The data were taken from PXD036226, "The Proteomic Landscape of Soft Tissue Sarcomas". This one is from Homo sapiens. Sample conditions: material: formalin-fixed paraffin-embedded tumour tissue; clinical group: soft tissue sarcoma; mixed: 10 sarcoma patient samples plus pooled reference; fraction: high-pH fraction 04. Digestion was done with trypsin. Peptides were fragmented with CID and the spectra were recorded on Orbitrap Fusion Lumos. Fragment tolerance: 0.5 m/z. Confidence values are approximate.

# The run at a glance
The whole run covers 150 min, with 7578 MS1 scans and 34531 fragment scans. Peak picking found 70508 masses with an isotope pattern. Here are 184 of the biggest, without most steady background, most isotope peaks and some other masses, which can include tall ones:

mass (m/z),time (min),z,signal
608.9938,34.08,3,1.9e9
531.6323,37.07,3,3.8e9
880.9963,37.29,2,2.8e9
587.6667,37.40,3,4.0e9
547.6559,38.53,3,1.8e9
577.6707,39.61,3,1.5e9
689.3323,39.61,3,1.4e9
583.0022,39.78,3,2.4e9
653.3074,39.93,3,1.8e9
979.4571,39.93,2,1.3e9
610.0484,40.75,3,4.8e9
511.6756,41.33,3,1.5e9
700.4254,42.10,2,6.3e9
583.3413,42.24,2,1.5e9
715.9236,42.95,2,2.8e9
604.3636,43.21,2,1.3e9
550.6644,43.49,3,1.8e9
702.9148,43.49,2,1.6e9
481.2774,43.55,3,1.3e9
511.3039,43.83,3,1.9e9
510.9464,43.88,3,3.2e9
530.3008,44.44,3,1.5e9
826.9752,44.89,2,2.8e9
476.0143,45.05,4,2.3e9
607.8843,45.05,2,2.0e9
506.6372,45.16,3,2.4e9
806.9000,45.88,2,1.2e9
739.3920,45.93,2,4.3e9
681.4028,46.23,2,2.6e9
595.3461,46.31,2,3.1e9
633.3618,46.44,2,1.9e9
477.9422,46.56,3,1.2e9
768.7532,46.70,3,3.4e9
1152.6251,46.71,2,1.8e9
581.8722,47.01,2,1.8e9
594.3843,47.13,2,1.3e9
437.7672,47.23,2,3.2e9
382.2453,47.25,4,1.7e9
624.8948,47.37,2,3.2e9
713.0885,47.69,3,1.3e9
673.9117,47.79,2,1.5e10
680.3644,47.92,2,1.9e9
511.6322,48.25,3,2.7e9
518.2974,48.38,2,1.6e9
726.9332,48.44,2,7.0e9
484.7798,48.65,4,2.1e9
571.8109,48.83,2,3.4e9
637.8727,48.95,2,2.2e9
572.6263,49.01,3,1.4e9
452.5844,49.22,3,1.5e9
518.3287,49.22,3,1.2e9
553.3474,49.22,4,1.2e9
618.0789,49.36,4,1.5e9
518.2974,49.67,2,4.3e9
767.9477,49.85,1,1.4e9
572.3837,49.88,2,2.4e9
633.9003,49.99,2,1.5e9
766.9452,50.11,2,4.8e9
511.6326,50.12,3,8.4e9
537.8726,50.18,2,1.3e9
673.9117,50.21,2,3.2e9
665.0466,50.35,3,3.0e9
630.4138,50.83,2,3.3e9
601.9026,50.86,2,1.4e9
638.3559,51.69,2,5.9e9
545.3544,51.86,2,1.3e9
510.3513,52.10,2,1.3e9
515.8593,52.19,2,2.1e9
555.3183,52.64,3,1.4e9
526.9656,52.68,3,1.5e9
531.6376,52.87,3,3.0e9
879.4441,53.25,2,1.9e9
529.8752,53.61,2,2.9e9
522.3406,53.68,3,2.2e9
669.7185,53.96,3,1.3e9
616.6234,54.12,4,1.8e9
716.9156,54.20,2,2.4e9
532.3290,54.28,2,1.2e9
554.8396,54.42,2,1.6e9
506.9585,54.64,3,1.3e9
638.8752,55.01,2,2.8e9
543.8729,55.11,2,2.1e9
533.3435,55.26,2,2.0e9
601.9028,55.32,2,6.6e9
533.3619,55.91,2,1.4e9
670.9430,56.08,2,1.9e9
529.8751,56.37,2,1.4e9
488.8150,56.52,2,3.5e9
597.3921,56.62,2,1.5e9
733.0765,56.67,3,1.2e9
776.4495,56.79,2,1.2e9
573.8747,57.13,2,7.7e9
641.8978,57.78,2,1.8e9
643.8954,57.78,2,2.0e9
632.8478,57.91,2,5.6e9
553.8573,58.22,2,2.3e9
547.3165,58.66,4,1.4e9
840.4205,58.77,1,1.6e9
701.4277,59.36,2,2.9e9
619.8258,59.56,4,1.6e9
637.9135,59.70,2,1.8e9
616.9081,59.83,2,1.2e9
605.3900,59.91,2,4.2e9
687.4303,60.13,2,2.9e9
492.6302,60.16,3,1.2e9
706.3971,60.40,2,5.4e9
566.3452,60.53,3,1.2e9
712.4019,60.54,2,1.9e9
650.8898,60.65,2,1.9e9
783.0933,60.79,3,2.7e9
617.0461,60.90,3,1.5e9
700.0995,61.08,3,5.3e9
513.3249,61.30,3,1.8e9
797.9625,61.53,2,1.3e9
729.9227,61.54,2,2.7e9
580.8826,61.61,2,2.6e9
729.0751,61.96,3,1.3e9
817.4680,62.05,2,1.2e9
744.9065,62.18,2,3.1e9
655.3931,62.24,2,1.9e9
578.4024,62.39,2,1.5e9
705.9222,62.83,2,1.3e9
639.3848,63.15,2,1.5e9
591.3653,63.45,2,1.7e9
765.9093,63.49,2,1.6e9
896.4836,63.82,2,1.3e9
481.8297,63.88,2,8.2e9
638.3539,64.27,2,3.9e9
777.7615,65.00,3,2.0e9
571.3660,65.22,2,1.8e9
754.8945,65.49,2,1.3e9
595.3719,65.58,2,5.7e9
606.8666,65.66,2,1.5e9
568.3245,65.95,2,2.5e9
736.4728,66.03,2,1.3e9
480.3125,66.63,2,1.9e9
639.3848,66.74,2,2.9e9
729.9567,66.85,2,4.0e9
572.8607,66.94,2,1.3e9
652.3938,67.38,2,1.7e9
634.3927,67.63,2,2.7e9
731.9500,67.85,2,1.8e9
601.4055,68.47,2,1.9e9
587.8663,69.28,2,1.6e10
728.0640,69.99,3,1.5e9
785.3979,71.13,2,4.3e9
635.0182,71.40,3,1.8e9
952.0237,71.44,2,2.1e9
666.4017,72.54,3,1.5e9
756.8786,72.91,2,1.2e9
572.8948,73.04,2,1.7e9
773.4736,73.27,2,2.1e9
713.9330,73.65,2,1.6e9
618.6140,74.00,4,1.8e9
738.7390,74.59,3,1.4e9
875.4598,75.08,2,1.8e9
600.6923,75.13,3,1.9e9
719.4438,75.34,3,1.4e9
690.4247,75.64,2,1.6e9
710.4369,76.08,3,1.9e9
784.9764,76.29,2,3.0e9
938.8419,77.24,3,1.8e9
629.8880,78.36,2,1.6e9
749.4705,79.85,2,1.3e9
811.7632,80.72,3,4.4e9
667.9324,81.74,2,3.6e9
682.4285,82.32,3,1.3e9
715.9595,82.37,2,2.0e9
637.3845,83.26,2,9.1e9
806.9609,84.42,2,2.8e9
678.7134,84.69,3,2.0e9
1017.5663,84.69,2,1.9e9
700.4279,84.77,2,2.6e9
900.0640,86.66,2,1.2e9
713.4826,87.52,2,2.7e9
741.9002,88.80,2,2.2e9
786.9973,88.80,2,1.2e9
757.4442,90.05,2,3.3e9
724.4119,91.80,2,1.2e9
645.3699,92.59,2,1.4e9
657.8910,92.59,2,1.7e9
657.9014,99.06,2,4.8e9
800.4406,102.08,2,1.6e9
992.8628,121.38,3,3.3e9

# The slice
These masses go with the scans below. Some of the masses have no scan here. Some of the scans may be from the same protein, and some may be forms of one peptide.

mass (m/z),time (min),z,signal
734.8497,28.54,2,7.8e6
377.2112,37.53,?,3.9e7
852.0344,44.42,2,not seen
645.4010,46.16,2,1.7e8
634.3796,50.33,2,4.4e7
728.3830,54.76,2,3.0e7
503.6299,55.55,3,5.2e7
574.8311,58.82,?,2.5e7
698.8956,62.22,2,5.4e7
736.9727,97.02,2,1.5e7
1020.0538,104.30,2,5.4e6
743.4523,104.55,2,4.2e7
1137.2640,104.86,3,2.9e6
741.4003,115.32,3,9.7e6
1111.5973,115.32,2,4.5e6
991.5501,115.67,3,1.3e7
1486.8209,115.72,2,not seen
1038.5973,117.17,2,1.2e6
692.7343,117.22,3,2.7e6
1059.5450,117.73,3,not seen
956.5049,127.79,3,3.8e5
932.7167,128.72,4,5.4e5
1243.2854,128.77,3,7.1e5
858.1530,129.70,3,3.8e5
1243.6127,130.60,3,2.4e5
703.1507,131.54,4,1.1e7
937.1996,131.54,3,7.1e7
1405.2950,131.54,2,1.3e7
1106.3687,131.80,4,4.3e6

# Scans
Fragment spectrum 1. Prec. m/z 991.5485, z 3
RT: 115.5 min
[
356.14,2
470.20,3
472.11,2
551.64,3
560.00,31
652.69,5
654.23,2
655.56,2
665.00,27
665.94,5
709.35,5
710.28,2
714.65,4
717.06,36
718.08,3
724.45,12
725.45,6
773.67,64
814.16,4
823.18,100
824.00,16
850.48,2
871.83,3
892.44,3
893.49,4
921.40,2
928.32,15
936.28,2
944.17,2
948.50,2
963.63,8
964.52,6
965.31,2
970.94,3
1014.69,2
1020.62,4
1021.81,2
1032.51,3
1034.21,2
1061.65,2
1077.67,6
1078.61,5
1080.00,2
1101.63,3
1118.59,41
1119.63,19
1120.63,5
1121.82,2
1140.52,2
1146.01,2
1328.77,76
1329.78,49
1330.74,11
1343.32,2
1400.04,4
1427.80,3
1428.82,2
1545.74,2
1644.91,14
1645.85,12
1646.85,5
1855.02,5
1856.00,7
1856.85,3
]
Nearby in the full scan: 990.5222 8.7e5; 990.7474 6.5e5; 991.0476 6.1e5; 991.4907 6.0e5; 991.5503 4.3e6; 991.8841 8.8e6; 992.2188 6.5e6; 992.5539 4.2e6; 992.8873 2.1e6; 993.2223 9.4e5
Best hit: (tmt)-LFYAPAAGGPEELVPIPGNTNYAILR (strong, 90%)
Protein: Collagen alpha-1(XII) chain (COL12A1, Q99715)
Assignments:
560.00  y10^2
665.00  y12^2
714.65  y13^2
717.06  b12^2
724.45  b4
725.45  b4 iso1
773.67  b13^2
814.16  b14-H2O^2
823.18  b14^2
850.48  y7
892.44  b6
928.32  b16^2
948.50  y17^2
963.63  b7
1020.62  b8
1021.81  b8 iso1
1077.67  b9
1078.61  b9 iso1
1101.63  y10-NH3
1118.59  y10
1119.63  y10 iso1
1328.77  y12
1329.78  y12 iso1
1400.04  b25^2
1427.80  y13
1428.82  y13 iso1
1644.91  b14
1645.85  b14 iso1
1855.02  b16
1856.00  b16 iso1

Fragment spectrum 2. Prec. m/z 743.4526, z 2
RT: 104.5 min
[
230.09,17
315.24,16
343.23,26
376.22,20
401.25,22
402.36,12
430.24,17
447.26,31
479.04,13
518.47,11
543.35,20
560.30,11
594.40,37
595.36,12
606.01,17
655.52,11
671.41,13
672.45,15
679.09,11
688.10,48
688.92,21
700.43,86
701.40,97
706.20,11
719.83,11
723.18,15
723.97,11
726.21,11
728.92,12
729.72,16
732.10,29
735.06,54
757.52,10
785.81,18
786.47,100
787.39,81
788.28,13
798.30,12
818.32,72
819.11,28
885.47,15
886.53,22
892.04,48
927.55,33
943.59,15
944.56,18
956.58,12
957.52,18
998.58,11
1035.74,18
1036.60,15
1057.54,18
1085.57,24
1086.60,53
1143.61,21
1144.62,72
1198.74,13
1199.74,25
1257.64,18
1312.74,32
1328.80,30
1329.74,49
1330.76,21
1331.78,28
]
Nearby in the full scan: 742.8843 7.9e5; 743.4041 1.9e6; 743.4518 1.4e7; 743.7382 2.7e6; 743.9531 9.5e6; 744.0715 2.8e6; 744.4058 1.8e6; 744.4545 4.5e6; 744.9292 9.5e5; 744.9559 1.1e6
Best hit: (tmt)-LSLQDVAELIR (very strong, 99%)
Protein: NAD-dependent protein deacetylase sirtuin-3, mitochondrial (SIRT3, Q9NTG7)
Assignments:
315.24  a1
343.23  b1
401.25  y3
430.24  b2
543.35  b3
671.41  b4
700.43  y6
786.47  b5
885.47  b6
943.59  y8
956.58  b7
1057.54  a8
1085.57  b8
1143.61  y10
1198.74  b9

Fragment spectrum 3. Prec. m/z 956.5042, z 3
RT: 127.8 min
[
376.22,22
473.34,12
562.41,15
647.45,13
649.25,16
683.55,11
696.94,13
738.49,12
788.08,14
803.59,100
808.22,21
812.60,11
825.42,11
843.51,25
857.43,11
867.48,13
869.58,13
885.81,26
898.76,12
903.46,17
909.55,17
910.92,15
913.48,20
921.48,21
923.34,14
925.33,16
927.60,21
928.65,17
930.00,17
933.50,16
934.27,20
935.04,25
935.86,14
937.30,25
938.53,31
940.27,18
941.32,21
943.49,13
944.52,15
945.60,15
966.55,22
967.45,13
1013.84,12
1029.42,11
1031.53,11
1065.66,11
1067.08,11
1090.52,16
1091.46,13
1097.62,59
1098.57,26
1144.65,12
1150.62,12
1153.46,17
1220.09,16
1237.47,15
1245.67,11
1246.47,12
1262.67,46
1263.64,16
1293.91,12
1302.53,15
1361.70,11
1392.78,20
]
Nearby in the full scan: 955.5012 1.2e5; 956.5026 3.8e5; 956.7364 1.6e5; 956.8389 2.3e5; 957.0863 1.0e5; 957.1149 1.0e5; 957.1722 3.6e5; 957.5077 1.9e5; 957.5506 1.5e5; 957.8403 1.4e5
Best hit: (tmt)-LVDFYVMPVVNVDGYDYSWK(tmt) (very strong, 99%)
Protein: Carboxypeptidase B2 (CPB2, Q96IY4)
Assignments:
376.22  y1
562.41  y2
649.25  y3
696.94  b10^2
738.49  y10^2
788.08  y11^2
803.59  b12^2
812.60  y4
867.48  b5
927.60  y5
938.53  a6
966.55  b6
967.45  b6 iso1
1090.52  y6
1091.46  y6 iso1
1097.62  b7
1098.57  b7 iso1
1144.65  b18-H2O^2
1262.67  y8
1263.64  y8 iso1
1361.70  y9
1392.78  b10

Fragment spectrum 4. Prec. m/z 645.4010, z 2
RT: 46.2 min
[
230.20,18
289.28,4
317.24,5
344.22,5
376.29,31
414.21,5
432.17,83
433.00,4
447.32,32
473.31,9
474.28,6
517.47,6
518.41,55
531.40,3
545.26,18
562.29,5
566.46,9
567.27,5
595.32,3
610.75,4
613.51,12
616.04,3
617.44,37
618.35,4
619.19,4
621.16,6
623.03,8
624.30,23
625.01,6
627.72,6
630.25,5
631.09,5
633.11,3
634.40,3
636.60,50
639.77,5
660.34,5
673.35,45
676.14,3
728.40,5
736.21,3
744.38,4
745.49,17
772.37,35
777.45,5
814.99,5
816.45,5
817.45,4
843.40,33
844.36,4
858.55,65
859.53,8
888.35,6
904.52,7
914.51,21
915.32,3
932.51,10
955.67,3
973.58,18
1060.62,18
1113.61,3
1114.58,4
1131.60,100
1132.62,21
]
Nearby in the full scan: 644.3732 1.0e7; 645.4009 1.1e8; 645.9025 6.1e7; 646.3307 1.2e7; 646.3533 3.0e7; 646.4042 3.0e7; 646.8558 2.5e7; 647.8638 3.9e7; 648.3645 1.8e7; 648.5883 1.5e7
Best hit: (tmt)-SDLQVAAK(tmt) (very strong, 99%)
Protein: Formimidoyltransferase-cyclodeaminase (FTCD, O95954)
Assignments:
289.28  a1
317.24  b1
376.29  y1
414.21  b2-H2O
432.17  b2
433.00  b2 iso1
447.32  y2
518.41  y3
545.26  b3
617.44  y4
618.35  y4 iso1
636.60  precursor-H2O^2
673.35  b4
728.40  y5-NH3
745.49  y5
772.37  b5
843.40  b6
844.36  b6 iso1
858.55  y6
859.53  y6 iso1
914.51  b7
915.32  b7 iso1
955.67  y7-H2O
973.58  y7

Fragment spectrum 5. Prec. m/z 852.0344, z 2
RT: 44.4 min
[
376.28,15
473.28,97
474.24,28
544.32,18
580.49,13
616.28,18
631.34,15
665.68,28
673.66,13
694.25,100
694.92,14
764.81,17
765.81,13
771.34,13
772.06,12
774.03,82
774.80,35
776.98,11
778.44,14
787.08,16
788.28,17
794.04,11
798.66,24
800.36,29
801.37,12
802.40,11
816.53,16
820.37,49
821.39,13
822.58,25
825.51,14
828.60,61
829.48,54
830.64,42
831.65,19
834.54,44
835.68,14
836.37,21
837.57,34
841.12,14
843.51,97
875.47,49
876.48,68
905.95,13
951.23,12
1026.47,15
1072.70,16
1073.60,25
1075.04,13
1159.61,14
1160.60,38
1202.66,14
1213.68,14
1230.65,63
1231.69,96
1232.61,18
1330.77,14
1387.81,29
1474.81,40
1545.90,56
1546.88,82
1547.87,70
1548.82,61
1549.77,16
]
Best hit: (tmt)-SGPK(tmt)PFSAPK(tmt) (very strong, 99%)
Protein: Adenylyl cyclase-associated protein 1 (CAP1, Q01518)
Assignments:
376.28  y1
473.28  y2
474.24  y2 iso1
544.32  y3
580.49  b7^2
631.34  y4
665.68  y8^2
694.25  y9^2
778.44  y5
800.36  a4
828.60  b4
875.47  y6
1072.70  b6
1159.61  b7
1213.68  b8-NH3
1230.65  b8

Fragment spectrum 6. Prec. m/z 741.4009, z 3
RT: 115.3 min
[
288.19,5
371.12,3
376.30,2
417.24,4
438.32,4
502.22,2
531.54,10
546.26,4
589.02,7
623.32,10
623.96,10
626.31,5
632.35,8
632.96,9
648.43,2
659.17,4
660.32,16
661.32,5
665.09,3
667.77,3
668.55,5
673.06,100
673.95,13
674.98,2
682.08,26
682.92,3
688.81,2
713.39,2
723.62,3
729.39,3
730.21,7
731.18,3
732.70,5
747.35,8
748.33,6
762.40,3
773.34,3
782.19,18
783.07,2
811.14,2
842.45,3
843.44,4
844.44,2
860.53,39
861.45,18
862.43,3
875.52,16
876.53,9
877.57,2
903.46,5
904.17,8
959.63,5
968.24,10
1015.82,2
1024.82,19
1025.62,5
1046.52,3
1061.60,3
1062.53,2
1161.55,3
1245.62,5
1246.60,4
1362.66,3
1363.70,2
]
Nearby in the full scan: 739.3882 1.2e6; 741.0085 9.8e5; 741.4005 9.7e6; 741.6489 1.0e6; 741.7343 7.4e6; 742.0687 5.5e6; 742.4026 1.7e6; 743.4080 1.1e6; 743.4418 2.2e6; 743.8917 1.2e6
Best hit: (tmt)-LTGFNIWDSVLSNEEIR (very strong, 99%)
Protein: Pentraxin-related protein PTX3 (PTX3, P26022)
Assignments:
288.19  y2
417.24  y3
531.54  b7^2
546.26  y4
623.32  b9-H2O^2
632.35  b9^2
648.43  b4
660.32  y5
661.32  y5 iso1
673.06  b10-H2O^2
682.08  b10^2
747.35  y6
762.40  b5
782.19  b12^2
842.45  y7-H2O
843.44  y7-NH3
844.44  y7-NH3 iso1
860.53  y7
875.52  b6
876.53  b6 iso1
903.46  b14^2
968.24  b15^2
1024.82  b16^2
1046.52  y9
1061.60  b7
1062.53  b7 iso1
1161.55  y10
1245.62  b9-H2O
1362.66  b10
1363.70  b10 iso1

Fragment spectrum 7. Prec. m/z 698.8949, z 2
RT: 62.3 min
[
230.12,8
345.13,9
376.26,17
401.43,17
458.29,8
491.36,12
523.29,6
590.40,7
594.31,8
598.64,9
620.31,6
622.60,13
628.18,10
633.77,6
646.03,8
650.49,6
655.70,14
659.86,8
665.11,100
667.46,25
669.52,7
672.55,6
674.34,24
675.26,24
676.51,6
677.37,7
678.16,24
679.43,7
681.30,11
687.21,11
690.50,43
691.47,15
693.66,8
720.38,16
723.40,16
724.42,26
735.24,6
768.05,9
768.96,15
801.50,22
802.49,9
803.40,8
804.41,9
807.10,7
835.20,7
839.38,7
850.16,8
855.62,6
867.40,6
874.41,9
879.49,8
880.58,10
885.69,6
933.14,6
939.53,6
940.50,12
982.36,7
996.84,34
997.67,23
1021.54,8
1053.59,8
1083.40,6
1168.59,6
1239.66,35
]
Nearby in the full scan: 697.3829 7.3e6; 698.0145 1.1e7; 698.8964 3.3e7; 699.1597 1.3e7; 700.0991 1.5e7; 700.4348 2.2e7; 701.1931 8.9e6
Best hit: (tmt)-DITDEAFK(tmt) (strong, 90%)
Protein: Formimidoyltransferase-cyclodeaminase (FTCD, O95954)
Assignments:
345.13  b1
376.26  y1
458.29  b2
523.29  y2
594.31  y3
674.34  b4
723.40  y4
874.41  b6
939.53  y6
1021.54  b7

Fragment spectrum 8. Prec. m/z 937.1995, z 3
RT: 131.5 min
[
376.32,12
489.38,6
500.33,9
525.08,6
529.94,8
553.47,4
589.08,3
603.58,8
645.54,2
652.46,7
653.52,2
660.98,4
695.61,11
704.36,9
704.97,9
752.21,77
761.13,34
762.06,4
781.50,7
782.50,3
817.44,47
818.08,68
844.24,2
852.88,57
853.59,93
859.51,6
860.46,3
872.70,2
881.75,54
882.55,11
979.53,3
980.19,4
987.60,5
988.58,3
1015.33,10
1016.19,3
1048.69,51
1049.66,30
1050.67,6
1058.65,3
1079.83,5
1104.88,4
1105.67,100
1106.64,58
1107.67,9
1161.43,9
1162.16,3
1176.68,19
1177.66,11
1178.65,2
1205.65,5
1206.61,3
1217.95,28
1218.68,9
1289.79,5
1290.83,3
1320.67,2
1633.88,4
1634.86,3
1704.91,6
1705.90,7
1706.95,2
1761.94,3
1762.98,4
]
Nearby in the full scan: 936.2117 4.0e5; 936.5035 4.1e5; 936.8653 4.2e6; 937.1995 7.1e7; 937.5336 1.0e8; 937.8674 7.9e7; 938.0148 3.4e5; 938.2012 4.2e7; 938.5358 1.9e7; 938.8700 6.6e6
Best hit: (tmt)-AGAAPYVQAFDSLLAGPVAEYLK(tmt) (very strong, 99%)
Protein: Adenylyl cyclase-associated protein 1 (CAP1, Q01518)
Assignments:
376.32  y1
489.38  y2
500.33  b4
525.08  y7^2
529.94  b9^2
553.47  y8^2
589.08  y9^2
603.58  b10^2
645.54  y10^2
652.46  y3
653.52  y3 iso1
660.98  b11^2
695.61  b12-H2O^2
704.36  b12^2
752.21  b13-H2O^2
761.13  b13^2
781.50  y4
782.50  y4 iso1
817.44  b14^2
852.88  b15^2
859.51  b7
860.46  b7 iso1
881.75  b16^2
979.53  b18^2
987.60  b8
988.58  b8 iso1
1015.33  b19^2
1048.69  y7
1049.66  y7 iso1
1058.65  b9
1079.83  b20^2
1105.67  y8
1106.64  y8 iso1
1161.43  b21^2
1176.68  y9
1177.66  y9 iso1
1205.65  b10
1206.61  b10 iso1
1217.95  b22^2 or y21-H2O^2
1289.79  y10
1290.83  y10 iso1
1320.67  b11
1633.88  b14
1634.86  b14 iso1
1704.91  b15
1705.90  b15 iso1
1761.94  b16

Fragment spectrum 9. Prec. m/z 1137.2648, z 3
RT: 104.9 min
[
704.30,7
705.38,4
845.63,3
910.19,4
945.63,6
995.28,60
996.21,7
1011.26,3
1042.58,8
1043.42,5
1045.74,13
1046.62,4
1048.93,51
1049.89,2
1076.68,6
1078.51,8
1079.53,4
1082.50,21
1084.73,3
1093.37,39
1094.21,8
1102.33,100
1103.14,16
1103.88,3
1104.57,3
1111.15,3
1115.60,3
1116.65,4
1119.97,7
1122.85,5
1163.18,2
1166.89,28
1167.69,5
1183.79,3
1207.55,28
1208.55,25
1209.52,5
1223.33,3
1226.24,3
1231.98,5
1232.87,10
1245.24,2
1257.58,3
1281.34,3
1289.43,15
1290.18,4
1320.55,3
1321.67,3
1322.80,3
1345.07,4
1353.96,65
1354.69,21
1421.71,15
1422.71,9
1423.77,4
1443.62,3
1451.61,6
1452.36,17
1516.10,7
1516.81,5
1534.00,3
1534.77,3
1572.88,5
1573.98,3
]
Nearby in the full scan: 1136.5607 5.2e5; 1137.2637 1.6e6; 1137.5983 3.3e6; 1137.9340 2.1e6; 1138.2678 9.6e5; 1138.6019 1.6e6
Best hit: (tmt)-LSQTSNVDK(tmt)EEEAVTIEMNEPVQLTF (very strong, 99%)
Protein: Proliferating cell nuclear antigen (PCNA, P12004)
Assignments:
704.30  y6
705.38  y6 iso1
945.63  b13^2
995.28  b14^2
1045.74  b15^2
1078.51  y9
1079.53  y9 iso1
1093.37  b16-H2O^2
1102.33  b16^2
1166.89  b17^2
1207.55  y10
1208.55  y10 iso1
1226.24  y19^2
1289.43  b19^2
1320.55  y11
1321.67  y11 iso1
1353.96  b20^2
1421.71  y12
1422.71  y12 iso1

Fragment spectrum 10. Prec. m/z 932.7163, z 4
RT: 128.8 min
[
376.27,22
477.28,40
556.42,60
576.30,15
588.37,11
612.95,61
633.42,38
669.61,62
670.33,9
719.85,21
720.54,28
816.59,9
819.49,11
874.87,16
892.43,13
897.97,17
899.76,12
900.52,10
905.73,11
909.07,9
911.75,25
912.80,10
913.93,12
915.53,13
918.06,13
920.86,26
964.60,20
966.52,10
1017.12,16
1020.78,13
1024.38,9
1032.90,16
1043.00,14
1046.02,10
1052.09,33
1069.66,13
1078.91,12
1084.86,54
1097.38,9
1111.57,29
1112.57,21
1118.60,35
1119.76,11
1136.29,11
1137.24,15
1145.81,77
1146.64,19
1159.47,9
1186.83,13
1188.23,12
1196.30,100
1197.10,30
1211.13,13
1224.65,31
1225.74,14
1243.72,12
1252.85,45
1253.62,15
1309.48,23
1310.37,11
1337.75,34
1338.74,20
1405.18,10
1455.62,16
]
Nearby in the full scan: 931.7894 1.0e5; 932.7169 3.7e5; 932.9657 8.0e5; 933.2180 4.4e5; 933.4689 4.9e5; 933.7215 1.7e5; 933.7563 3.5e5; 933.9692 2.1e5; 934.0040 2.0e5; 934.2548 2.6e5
Best hit: (tmt)-SGTIFDNFLITN(deam)DEAYAEEFGNETWGVTK(tmt) (weak, 60%) or (tmt)-SGTIFDNFLITNDEAYAEEFGN(deam)ETWGVTK(tmt) (very weak, 20%)
Protein: Calreticulin (CALR, P27797), if the peptide is right
Assignments for the first candidate:
376.27  y1
477.28  y2
556.42  b8^2
576.30  y3
588.37  b4
612.95  b9^2
633.42  y4
669.61  b10^2
819.49  y5
899.76  b14^2
964.60  b7
1043.00  b17-H2O^2
1052.09  b17^2
1111.57  b8
1112.57  b8 iso1
1145.81  y18^2
1196.30  y19^2
1224.65  b9
1225.74  b9 iso1
1243.72  y20-H2O^2
1252.85  y20^2
1309.48  y21^2
1337.75  b10
1338.74  b10 iso1
1455.62  b24^2

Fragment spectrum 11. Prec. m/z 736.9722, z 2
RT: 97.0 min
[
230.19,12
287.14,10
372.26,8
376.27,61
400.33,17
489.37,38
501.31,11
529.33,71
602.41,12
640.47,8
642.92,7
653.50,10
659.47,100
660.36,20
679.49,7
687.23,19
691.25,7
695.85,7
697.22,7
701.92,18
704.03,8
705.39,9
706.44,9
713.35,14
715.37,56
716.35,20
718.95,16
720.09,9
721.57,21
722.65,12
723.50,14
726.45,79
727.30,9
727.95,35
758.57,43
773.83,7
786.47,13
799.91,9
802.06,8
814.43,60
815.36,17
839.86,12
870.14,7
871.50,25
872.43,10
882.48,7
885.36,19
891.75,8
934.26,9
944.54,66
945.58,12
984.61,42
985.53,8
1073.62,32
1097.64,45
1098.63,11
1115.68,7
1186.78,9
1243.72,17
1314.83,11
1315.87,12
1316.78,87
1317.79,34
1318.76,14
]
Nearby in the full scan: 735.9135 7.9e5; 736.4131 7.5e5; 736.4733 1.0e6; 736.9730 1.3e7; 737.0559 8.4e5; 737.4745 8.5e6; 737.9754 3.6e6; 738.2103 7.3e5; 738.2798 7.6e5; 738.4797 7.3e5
Best hit: (tmt)-QDERLLLK(tmt) (very strong, 99%)
Protein: Rho guanine nucleotide exchange factor 1 (ARHGEF1, Q92888)
Assignments:
376.27  y1
489.37  y2
501.31  y6^2
602.41  y3
715.37  y4
716.35  y4 iso1
727.95  precursor-H2O^2
871.50  b5
872.43  b5 iso1
984.61  b6
985.53  b6 iso1
1097.64  b7
1115.68  y7

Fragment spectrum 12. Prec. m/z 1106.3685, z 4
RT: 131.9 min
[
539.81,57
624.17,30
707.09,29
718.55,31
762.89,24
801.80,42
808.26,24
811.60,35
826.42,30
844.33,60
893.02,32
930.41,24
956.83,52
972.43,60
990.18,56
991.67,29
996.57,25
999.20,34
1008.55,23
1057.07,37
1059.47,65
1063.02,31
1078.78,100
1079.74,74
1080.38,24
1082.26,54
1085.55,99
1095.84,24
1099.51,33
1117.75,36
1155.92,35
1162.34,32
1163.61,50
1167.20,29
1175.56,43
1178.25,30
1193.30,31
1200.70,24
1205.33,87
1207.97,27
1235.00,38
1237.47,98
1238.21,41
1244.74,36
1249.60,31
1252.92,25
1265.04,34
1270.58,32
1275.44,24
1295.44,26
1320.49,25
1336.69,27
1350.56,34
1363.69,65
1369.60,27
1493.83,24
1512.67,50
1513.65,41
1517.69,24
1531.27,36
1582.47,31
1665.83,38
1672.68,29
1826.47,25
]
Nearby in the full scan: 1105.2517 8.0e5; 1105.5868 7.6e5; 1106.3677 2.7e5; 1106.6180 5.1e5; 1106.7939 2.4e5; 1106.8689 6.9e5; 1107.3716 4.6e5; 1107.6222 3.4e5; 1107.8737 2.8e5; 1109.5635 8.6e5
Best hit: (tmt)-DILATTPPPVQPPILTITC(cam)PTFGDWAQLAPAVPGLQGALR (weak, 60%)
Protein: Microtubule-associated protein 1S (MAP1S, Q66K74), if the peptide is right
Assignments:
811.60  y8
1078.78  y11
1079.74  y11 iso1
1117.75  b9-H2O
1178.25  b20^2
1235.00  b10
1270.58  y24^2
1531.27  y29^2

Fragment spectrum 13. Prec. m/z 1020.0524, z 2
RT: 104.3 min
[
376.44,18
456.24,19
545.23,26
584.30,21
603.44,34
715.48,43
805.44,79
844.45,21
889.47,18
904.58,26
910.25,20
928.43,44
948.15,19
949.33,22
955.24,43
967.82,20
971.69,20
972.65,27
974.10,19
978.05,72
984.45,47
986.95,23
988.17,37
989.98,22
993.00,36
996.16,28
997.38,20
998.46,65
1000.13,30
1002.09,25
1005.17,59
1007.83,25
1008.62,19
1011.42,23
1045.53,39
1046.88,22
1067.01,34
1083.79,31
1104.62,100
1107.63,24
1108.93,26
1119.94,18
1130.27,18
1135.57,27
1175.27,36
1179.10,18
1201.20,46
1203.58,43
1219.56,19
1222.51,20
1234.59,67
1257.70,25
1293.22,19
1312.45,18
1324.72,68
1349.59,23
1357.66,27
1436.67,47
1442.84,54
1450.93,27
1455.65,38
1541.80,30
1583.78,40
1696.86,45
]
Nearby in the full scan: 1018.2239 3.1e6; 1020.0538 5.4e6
Best hit: (tmt)-LLFSDVYQEMPAQLR (very strong, 99%)
Protein: 2-oxoisovalerate dehydrogenase subunit alpha, mitochondrial (BCKDHA, P12694)
Assignments:
456.24  b2
584.30  y5
603.44  b3
715.48  y6
805.44  b5
844.45  y7
904.58  b6
972.65  y8
1135.57  y9
1234.59  y10
1324.72  b9
1349.59  y11
1436.67  y12
1455.65  b10
1583.78  y13
1696.86  y14

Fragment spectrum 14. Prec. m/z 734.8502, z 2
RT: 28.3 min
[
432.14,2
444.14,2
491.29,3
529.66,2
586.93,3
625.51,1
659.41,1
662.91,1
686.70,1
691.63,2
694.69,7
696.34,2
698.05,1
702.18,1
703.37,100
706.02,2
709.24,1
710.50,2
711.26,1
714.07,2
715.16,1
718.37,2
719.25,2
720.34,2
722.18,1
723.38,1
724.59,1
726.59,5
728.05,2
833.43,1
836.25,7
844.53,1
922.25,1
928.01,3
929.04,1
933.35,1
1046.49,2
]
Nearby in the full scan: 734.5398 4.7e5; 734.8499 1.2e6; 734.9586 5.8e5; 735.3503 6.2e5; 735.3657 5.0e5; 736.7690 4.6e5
Best hit: (tmt)-VDEETENTM(ox)R (strong, 90%)
Protein: Collagen alpha-1(XII) chain (COL12A1, Q99715)
Assignments: no ion series assigned

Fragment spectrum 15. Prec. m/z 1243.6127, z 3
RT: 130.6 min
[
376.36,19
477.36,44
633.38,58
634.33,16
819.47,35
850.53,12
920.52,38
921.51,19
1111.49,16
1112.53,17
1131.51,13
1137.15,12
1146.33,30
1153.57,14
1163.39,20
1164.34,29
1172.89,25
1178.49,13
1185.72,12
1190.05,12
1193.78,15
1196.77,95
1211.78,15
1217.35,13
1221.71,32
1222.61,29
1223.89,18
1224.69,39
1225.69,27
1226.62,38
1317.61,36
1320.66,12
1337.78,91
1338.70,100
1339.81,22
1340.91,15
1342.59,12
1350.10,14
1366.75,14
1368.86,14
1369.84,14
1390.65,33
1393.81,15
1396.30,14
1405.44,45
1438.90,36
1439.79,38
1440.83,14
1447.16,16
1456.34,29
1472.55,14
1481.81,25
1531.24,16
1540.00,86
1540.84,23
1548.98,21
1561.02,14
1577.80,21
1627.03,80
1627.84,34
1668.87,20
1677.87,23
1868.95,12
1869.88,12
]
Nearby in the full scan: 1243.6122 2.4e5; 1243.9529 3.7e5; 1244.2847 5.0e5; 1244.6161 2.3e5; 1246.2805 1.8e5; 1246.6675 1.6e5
Best hit: (tmt)-SGTIFDNFLITN(deam)DEAYAEEFGN(deam)ETWGVTK(tmt) (weak, 60%) or (tmt)-SGTIFDN(deam)FLITNDEAYAEEFGN(deam)ETWGVTK(tmt) (very weak, 20%)
Protein: Calreticulin (CALR, P27797), if the peptide is right
Assignments for the first candidate:
376.36  y1
477.36  y2
633.38  y4
634.33  y4 iso1
819.47  y5
850.53  b6
920.52  y6
921.51  y6 iso1
1111.49  b8
1137.15  y18-H2O^2
1146.33  y18^2
1196.77  y19^2
1221.71  y9
1222.61  y9 iso1
1224.69  b9
1225.69  b9 iso1
1320.66  b10-NH3
1337.78  b10
1368.86  y10
1369.84  y10 iso1
1396.30  b23-H2O^2
1405.44  b23^2
1438.90  b11
1540.00  b25-H2O^2
1548.98  b25^2
1627.03  b27^2 or y12
1668.87  b13
1868.95  b15
1869.88  b15 iso1

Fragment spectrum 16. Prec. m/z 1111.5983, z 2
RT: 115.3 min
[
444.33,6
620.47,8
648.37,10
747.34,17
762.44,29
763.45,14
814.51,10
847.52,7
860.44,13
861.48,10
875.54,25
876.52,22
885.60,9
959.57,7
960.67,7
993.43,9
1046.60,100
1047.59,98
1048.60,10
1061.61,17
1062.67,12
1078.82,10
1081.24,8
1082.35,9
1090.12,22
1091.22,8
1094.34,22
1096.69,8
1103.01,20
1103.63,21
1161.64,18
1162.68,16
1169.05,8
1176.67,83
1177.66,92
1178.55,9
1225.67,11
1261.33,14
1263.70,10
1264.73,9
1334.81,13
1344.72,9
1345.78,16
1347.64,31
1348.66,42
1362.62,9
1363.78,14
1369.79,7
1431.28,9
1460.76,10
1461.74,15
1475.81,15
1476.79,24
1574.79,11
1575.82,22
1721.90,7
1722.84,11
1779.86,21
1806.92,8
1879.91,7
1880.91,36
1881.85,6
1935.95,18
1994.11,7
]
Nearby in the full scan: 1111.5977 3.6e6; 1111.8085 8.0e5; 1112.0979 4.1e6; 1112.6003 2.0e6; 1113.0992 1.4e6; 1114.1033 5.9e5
Same neutral mass as scan 6, in a different charge state and at about the same time. Recurring here: scan 6's b5, b6, b7, b10, y6, y7, y9 and y10.
Best hit: (tmt)-LTGFNIWDSVLSNEEIR (very strong, 99%)
Protein: Pentraxin-related protein PTX3 (PTX3, P26022)
Assignments:
444.33  b2
620.47  a4
648.37  b4
747.34  y6
762.44  b5
763.45  b5 iso1
847.52  a6
860.44  y7
875.54  b6
959.57  y8
1046.60  y9
1061.61  b7
1062.67  b7 iso1
1161.64  y10
1162.68  y10 iso1
1176.67  b8
1263.70  b9
1264.73  b9 iso1
1344.72  b10-H2O
1345.78  b10-NH3
1347.64  y11
1362.62  b10
1460.76  y12
1475.81  b11
1574.79  y13
1721.90  y14
1879.91  y16

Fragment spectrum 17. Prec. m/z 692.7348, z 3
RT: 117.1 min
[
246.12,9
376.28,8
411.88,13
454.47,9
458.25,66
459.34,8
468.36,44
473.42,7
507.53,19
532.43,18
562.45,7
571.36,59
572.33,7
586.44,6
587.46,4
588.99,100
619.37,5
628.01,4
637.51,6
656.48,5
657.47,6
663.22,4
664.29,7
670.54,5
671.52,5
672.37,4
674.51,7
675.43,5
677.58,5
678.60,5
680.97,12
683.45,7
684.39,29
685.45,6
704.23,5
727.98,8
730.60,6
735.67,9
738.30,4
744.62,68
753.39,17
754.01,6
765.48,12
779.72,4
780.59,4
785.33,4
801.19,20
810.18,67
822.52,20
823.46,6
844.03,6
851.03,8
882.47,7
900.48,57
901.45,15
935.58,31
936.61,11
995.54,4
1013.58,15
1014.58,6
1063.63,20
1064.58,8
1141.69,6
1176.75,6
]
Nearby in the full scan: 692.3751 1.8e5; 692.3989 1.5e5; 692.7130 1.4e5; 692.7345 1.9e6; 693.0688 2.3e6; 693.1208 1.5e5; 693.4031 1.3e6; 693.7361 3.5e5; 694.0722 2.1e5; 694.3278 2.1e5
Best hit: (tmt)-FFLQGIQLN(deam)TILPDAR (very strong, 98%)
Protein: Lysosome-associated membrane glycoprotein 1 (LAMP1, P11279)
Assignments:
246.12  y2
411.88  b5^2
458.25  y4
459.34  y4 iso1
468.36  b6^2
507.53  y9^2
532.43  b7^2
571.36  y5
572.33  y5 iso1
588.99  b8^2
628.01  y11^2
656.48  y12^2
684.39  y6
685.45  y6 iso1
744.62  b11-H2O^2
753.39  b11^2
765.48  b4
801.19  b12-H2O^2
810.18  b12^2
822.52  b5
823.46  b5 iso1
882.47  y8-H2O
900.48  y8
901.45  y8 iso1
935.58  b6
936.61  b6 iso1
995.54  y9-H2O
1013.58  y9
1014.58  y9 iso1
1063.63  b7
1064.58  b7 iso1
1141.69  y10
1176.75  b8

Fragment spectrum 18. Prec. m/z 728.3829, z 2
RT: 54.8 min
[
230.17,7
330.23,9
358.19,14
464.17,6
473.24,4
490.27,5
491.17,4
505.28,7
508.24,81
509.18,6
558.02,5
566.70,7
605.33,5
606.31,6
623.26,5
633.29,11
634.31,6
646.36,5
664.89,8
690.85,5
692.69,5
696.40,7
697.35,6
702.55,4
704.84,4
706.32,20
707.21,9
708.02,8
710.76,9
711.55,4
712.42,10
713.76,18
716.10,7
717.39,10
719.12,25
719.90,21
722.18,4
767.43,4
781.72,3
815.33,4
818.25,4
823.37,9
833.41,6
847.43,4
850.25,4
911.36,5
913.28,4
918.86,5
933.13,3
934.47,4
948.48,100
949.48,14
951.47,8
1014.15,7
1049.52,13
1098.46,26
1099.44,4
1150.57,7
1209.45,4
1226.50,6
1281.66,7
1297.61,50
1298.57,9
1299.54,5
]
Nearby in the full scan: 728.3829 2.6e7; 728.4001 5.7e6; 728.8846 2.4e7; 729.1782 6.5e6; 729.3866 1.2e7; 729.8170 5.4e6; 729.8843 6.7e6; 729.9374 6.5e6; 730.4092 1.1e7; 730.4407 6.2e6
Best hit: (tmt)-QFQSLDTTMR (very strong, 99%)
Protein: Formimidoyltransferase-cyclodeaminase (FTCD, O95954)
Assignments:
330.23  a1
358.19  b1
490.27  y4-H2O
505.28  b2
508.24  y4
509.18  y4 iso1
606.31  y5-NH3
623.26  y5
633.29  b3
634.31  b3 iso1
719.12  precursor-H2O^2
823.37  y7
833.41  b5
934.47  y8-NH3
948.48  b6
949.48  b6 iso1
951.47  y8
1049.52  b7
1098.46  y9
1099.44  y9 iso1
1150.57  b8
1281.66  b9

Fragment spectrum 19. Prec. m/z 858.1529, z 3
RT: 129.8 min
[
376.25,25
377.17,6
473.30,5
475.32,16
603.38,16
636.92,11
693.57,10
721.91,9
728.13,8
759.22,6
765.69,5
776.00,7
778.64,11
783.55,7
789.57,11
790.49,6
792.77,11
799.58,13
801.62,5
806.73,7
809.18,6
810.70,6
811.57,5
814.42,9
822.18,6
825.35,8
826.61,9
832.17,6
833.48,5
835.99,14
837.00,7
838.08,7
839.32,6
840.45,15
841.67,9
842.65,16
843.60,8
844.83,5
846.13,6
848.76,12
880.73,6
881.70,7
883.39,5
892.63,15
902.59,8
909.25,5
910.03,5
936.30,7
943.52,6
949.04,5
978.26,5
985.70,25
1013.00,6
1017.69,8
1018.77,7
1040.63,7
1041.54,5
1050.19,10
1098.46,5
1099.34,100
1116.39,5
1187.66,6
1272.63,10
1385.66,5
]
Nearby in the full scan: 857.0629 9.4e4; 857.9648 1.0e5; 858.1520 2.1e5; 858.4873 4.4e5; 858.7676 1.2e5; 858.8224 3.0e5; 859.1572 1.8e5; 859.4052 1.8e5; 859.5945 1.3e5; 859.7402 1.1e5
Best hit: (tmt)-IYAYDNFGVLGLDLWQVK(tmt) (very strong, 99%)
Protein: Calreticulin (CALR, P27797)
Assignments:
376.25  y1
377.17  y1 iso1
475.32  y2
603.38  y3
636.92  b9^2
693.57  b10^2
721.91  b11^2
778.64  b12^2
789.57  y4
790.49  y4 iso1
835.99  b13^2
892.63  b14^2
902.59  y5
985.70  b15^2
1017.69  y6
1018.77  y6 iso1
1040.63  b16-H2O^2
1098.46  b7-H2O
1099.34  b17^2
1116.39  b7
1187.66  y8
1272.63  b9
1385.66  b10

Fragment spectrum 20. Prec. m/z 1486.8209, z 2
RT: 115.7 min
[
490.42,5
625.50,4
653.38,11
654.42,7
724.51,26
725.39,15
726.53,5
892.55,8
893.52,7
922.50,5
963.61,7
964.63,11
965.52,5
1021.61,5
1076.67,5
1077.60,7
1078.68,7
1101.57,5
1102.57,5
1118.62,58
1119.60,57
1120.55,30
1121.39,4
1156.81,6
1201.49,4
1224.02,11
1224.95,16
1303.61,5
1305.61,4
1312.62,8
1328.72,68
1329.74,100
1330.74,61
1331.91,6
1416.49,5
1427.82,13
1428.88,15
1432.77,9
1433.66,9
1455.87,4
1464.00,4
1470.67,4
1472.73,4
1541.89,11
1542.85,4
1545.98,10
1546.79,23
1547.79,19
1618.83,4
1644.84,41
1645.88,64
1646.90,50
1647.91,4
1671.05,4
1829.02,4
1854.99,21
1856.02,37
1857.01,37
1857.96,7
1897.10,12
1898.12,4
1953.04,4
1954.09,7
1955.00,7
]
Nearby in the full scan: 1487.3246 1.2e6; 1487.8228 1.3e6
Same neutral mass as scan 1, in a different charge state and at about the same time. Recurring here: that scan's b6, b7, b9, b14, b16, y10, y12 and y13.
Best hit: (tmt)-LFYAPAAGGPEELVPIPGNTNYAILR (very strong, 99%)
Protein: Collagen alpha-1(XII) chain (COL12A1, Q99715)
Assignments:
490.42  b2
625.50  a3
653.38  b3
724.51  b4
725.39  b4 iso1
892.55  b6
963.61  b7
964.63  y8
965.52  y8 iso1
1021.61  y9
1076.67  y21^2
1077.60  b9
1101.57  y10-NH3
1118.62  y10
1156.81  b10-H2O
1303.61  b11
1328.72  y12
1427.82  y13
1432.77  b12
1433.66  b12 iso1
1545.98  b13
1644.84  b14
1854.99  b16
1953.04  y18

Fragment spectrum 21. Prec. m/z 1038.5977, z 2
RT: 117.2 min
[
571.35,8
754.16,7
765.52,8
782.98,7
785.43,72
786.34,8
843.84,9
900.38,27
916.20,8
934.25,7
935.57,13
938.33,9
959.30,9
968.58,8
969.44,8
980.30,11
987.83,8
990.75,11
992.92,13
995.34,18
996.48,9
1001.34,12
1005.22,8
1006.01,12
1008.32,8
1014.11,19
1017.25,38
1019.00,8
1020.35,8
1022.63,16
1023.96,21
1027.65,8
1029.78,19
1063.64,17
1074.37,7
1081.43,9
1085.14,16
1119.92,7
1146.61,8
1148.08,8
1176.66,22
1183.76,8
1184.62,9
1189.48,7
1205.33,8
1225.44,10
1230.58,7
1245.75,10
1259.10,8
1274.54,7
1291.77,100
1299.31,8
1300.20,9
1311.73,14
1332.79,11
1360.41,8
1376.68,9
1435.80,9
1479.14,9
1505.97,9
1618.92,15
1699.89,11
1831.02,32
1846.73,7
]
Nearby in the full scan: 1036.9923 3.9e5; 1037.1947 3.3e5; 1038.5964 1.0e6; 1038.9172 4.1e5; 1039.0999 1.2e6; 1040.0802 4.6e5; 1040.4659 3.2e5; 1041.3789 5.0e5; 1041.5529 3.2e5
The same neutral mass as scan 17, at another charge and at about the same time. Shared peaks include that scan's b4, b6, b7, b8, y5 and y8.
Best hit: (tmt)-FFLQGIQLN(deam)TILPDAR (very strong, 99%)
Protein: Lysosome-associated membrane glycoprotein 1 (LAMP1, P11279)
Assignments:
571.35  y5
765.52  b4
785.43  y7
786.34  y7 iso1
900.38  y8
935.57  b6
1029.78  precursor-H2O^2
1063.64  b7
1176.66  b8
1274.54  b9-NH3
1291.77  b9
1311.73  y12
1505.97  b11
1618.92  b12
1699.89  y15
1831.02  b14

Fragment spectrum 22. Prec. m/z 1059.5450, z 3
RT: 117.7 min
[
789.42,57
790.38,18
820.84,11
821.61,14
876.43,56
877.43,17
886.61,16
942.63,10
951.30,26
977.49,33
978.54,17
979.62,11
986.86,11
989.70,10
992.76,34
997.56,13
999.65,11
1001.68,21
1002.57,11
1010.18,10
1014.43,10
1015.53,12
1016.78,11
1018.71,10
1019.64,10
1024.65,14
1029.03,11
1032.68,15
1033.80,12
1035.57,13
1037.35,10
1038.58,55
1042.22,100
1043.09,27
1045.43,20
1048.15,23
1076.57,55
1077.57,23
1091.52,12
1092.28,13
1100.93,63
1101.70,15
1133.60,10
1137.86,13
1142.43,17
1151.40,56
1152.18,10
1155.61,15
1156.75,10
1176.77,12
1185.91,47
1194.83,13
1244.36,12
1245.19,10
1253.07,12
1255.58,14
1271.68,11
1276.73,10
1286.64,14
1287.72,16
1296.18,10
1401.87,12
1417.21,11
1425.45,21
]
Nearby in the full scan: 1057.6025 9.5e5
Best hit: (tmt)-GQPLC(cam)VLSAMK(bio)METVVTSPMEGTVR (strong, 90%)
Protein: Pyruvate carboxylase, mitochondrial (PC, P11498)
Assignments:
789.42  y7
790.38  y7 iso1
876.43  y8
877.43  y8 iso1
886.61  b12^2
977.49  y9
978.54  y9 iso1
997.56  b7
1001.68  b14^2
1042.22  b15-H2O^2
1076.57  y10
1077.57  y10 iso1
1100.93  b16^2
1151.40  b17^2
1155.61  b9
1156.75  b9 iso1
1194.83  b18^2
1276.73  y12 or y21^2
1286.64  b10
1401.87  b22^2

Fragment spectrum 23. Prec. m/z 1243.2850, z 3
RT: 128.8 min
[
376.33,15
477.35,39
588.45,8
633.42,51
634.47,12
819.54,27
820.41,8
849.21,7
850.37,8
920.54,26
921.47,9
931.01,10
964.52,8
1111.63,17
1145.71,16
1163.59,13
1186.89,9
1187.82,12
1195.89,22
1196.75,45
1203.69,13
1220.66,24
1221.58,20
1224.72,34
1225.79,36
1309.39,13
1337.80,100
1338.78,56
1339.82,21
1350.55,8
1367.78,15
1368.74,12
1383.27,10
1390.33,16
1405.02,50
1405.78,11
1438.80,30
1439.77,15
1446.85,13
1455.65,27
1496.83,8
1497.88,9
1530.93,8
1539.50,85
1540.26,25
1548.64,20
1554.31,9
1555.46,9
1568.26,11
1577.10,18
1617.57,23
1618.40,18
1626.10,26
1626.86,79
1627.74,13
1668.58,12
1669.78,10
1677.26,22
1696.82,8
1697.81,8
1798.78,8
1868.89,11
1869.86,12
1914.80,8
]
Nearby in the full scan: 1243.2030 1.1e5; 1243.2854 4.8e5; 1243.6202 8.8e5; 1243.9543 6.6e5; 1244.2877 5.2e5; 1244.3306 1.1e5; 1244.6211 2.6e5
Best hit: (tmt)-SGTIFDNFLITN(deam)DEAYAEEFGNETWGVTK(tmt) (moderate, 65%) or (tmt)-SGTIFDNFLITNDEAYAEEFGN(deam)ETWGVTK(tmt) (very weak, 5%)
Protein: Calreticulin (CALR, P27797), if the peptide is right
Assignments for the first candidate:
376.33  y1
477.35  y2
588.45  b4
633.42  y4
634.47  y4 iso1
819.54  y5
820.41  y5 iso1
849.21  y13^2
850.37  b6
920.54  y6
921.47  y6 iso1
964.52  b7
1111.63  b8
1145.71  y18^2
1163.59  y8
1195.89  y19^2
1203.69  y9-NH3
1220.66  y9
1221.58  y9 iso1
1224.72  b9
1309.39  y21^2
1337.80  b10
1338.78  b10 iso1
1367.78  y10
1368.74  y10 iso1
1405.02  b23^2
1438.80  b11
1455.65  b24^2
1496.83  y11
1539.50  b25-H2O^2
1548.64  b25^2
1577.10  b26^2
1677.26  b28^2
1696.82  y13
1697.81  y13 iso1
1868.89  b15
1869.86  b15 iso1

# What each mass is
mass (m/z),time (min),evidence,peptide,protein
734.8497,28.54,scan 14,(tmt)-VDEETENTM(ox)R,COL12A1
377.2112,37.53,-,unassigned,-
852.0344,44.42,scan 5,(tmt)-SGPK(tmt)PFSAPK(tmt),CAP1
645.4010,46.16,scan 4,(tmt)-SDLQVAAK(tmt),FTCD
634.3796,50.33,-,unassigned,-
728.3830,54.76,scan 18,(tmt)-QFQSLDTTMR,FTCD
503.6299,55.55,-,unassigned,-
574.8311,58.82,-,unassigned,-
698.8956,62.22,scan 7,(tmt)-DITDEAFK(tmt),FTCD
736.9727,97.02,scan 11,(tmt)-QDERLLLK(tmt),ARHGEF1
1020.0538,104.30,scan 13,(tmt)-LLFSDVYQEMPAQLR,BCKDHA
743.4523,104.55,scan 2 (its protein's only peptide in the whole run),(tmt)-LSLQDVAELIR,SIRT3 (rests on one peptide)
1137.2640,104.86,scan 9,(tmt)-LSQTSNVDK(tmt)EEEAVTIEMNEPVQLTF,PCNA
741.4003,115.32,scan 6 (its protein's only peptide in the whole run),(tmt)-LTGFNIWDSVLSNEEIR,PTX3 (rests on one peptide)
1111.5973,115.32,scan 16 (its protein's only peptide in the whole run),(tmt)-LTGFNIWDSVLSNEEIR,PTX3 (rests on one peptide)
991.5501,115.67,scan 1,(tmt)-LFYAPAAGGPEELVPIPGNTNYAILR,COL12A1
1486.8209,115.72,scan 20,(tmt)-LFYAPAAGGPEELVPIPGNTNYAILR,COL12A1
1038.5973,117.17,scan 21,(tmt)-FFLQGIQLN(deam)TILPDAR,LAMP1
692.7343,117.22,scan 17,(tmt)-FFLQGIQLN(deam)TILPDAR,LAMP1
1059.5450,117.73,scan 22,(tmt)-GQPLC(cam)VLSAMK(bio)METVVTSPMEGTVR,PC
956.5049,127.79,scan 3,(tmt)-LVDFYVMPVVNVDGYDYSWK(tmt),CPB2
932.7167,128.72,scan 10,(tmt)-SGTIFDNFLITN(deam)DEAYAEEFGNETWGVTK(tmt) (uncertain),"CALR, if the peptide is right"
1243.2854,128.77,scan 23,(tmt)-SGTIFDNFLITN(deam)DEAYAEEFGNETWGVTK(tmt) (uncertain),"CALR, if the peptide is right"
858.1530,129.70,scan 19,(tmt)-IYAYDNFGVLGLDLWQVK(tmt),CALR
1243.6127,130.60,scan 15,(tmt)-SGTIFDNFLITN(deam)DEAYAEEFGN(deam)ETWGVTK(tmt) (uncertain),"CALR, if the peptide is right"
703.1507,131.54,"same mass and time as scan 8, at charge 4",(tmt)-AGAAPYVQAFDSLLAGPVAEYLK(tmt),CAP1
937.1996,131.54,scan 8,(tmt)-AGAAPYVQAFDSLLAGPVAEYLK(tmt),CAP1
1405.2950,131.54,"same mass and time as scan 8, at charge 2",(tmt)-AGAAPYVQAFDSLLAGPVAEYLK(tmt),CAP1
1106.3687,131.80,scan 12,(tmt)-DILATTPPPVQPPILTITC(cam)PTFGDWAQLAPAVPGLQGALR (uncertain),"MAP1S, if the peptide is right"

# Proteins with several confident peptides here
- Scans 1, 14 and 20: 2 peptides of Collagen alpha-1(XII) chain (COL12A1, Q99715). These scans cover residues 1004-1013 and 1876-1901 of its 3063 residues.
- Scans 4, 7 and 18: 3 peptides of Formimidoyltransferase-cyclodeaminase (FTCD, O95954). These scans cover residues 383-392, 478-485 and 504-511 of its 541 residues.
- Scans 5 and 8: 2 peptides of Adenylyl cyclase-associated protein 1 (CAP1, Q01518). These scans cover residues 38-60 and 295-304 of its 475 residues.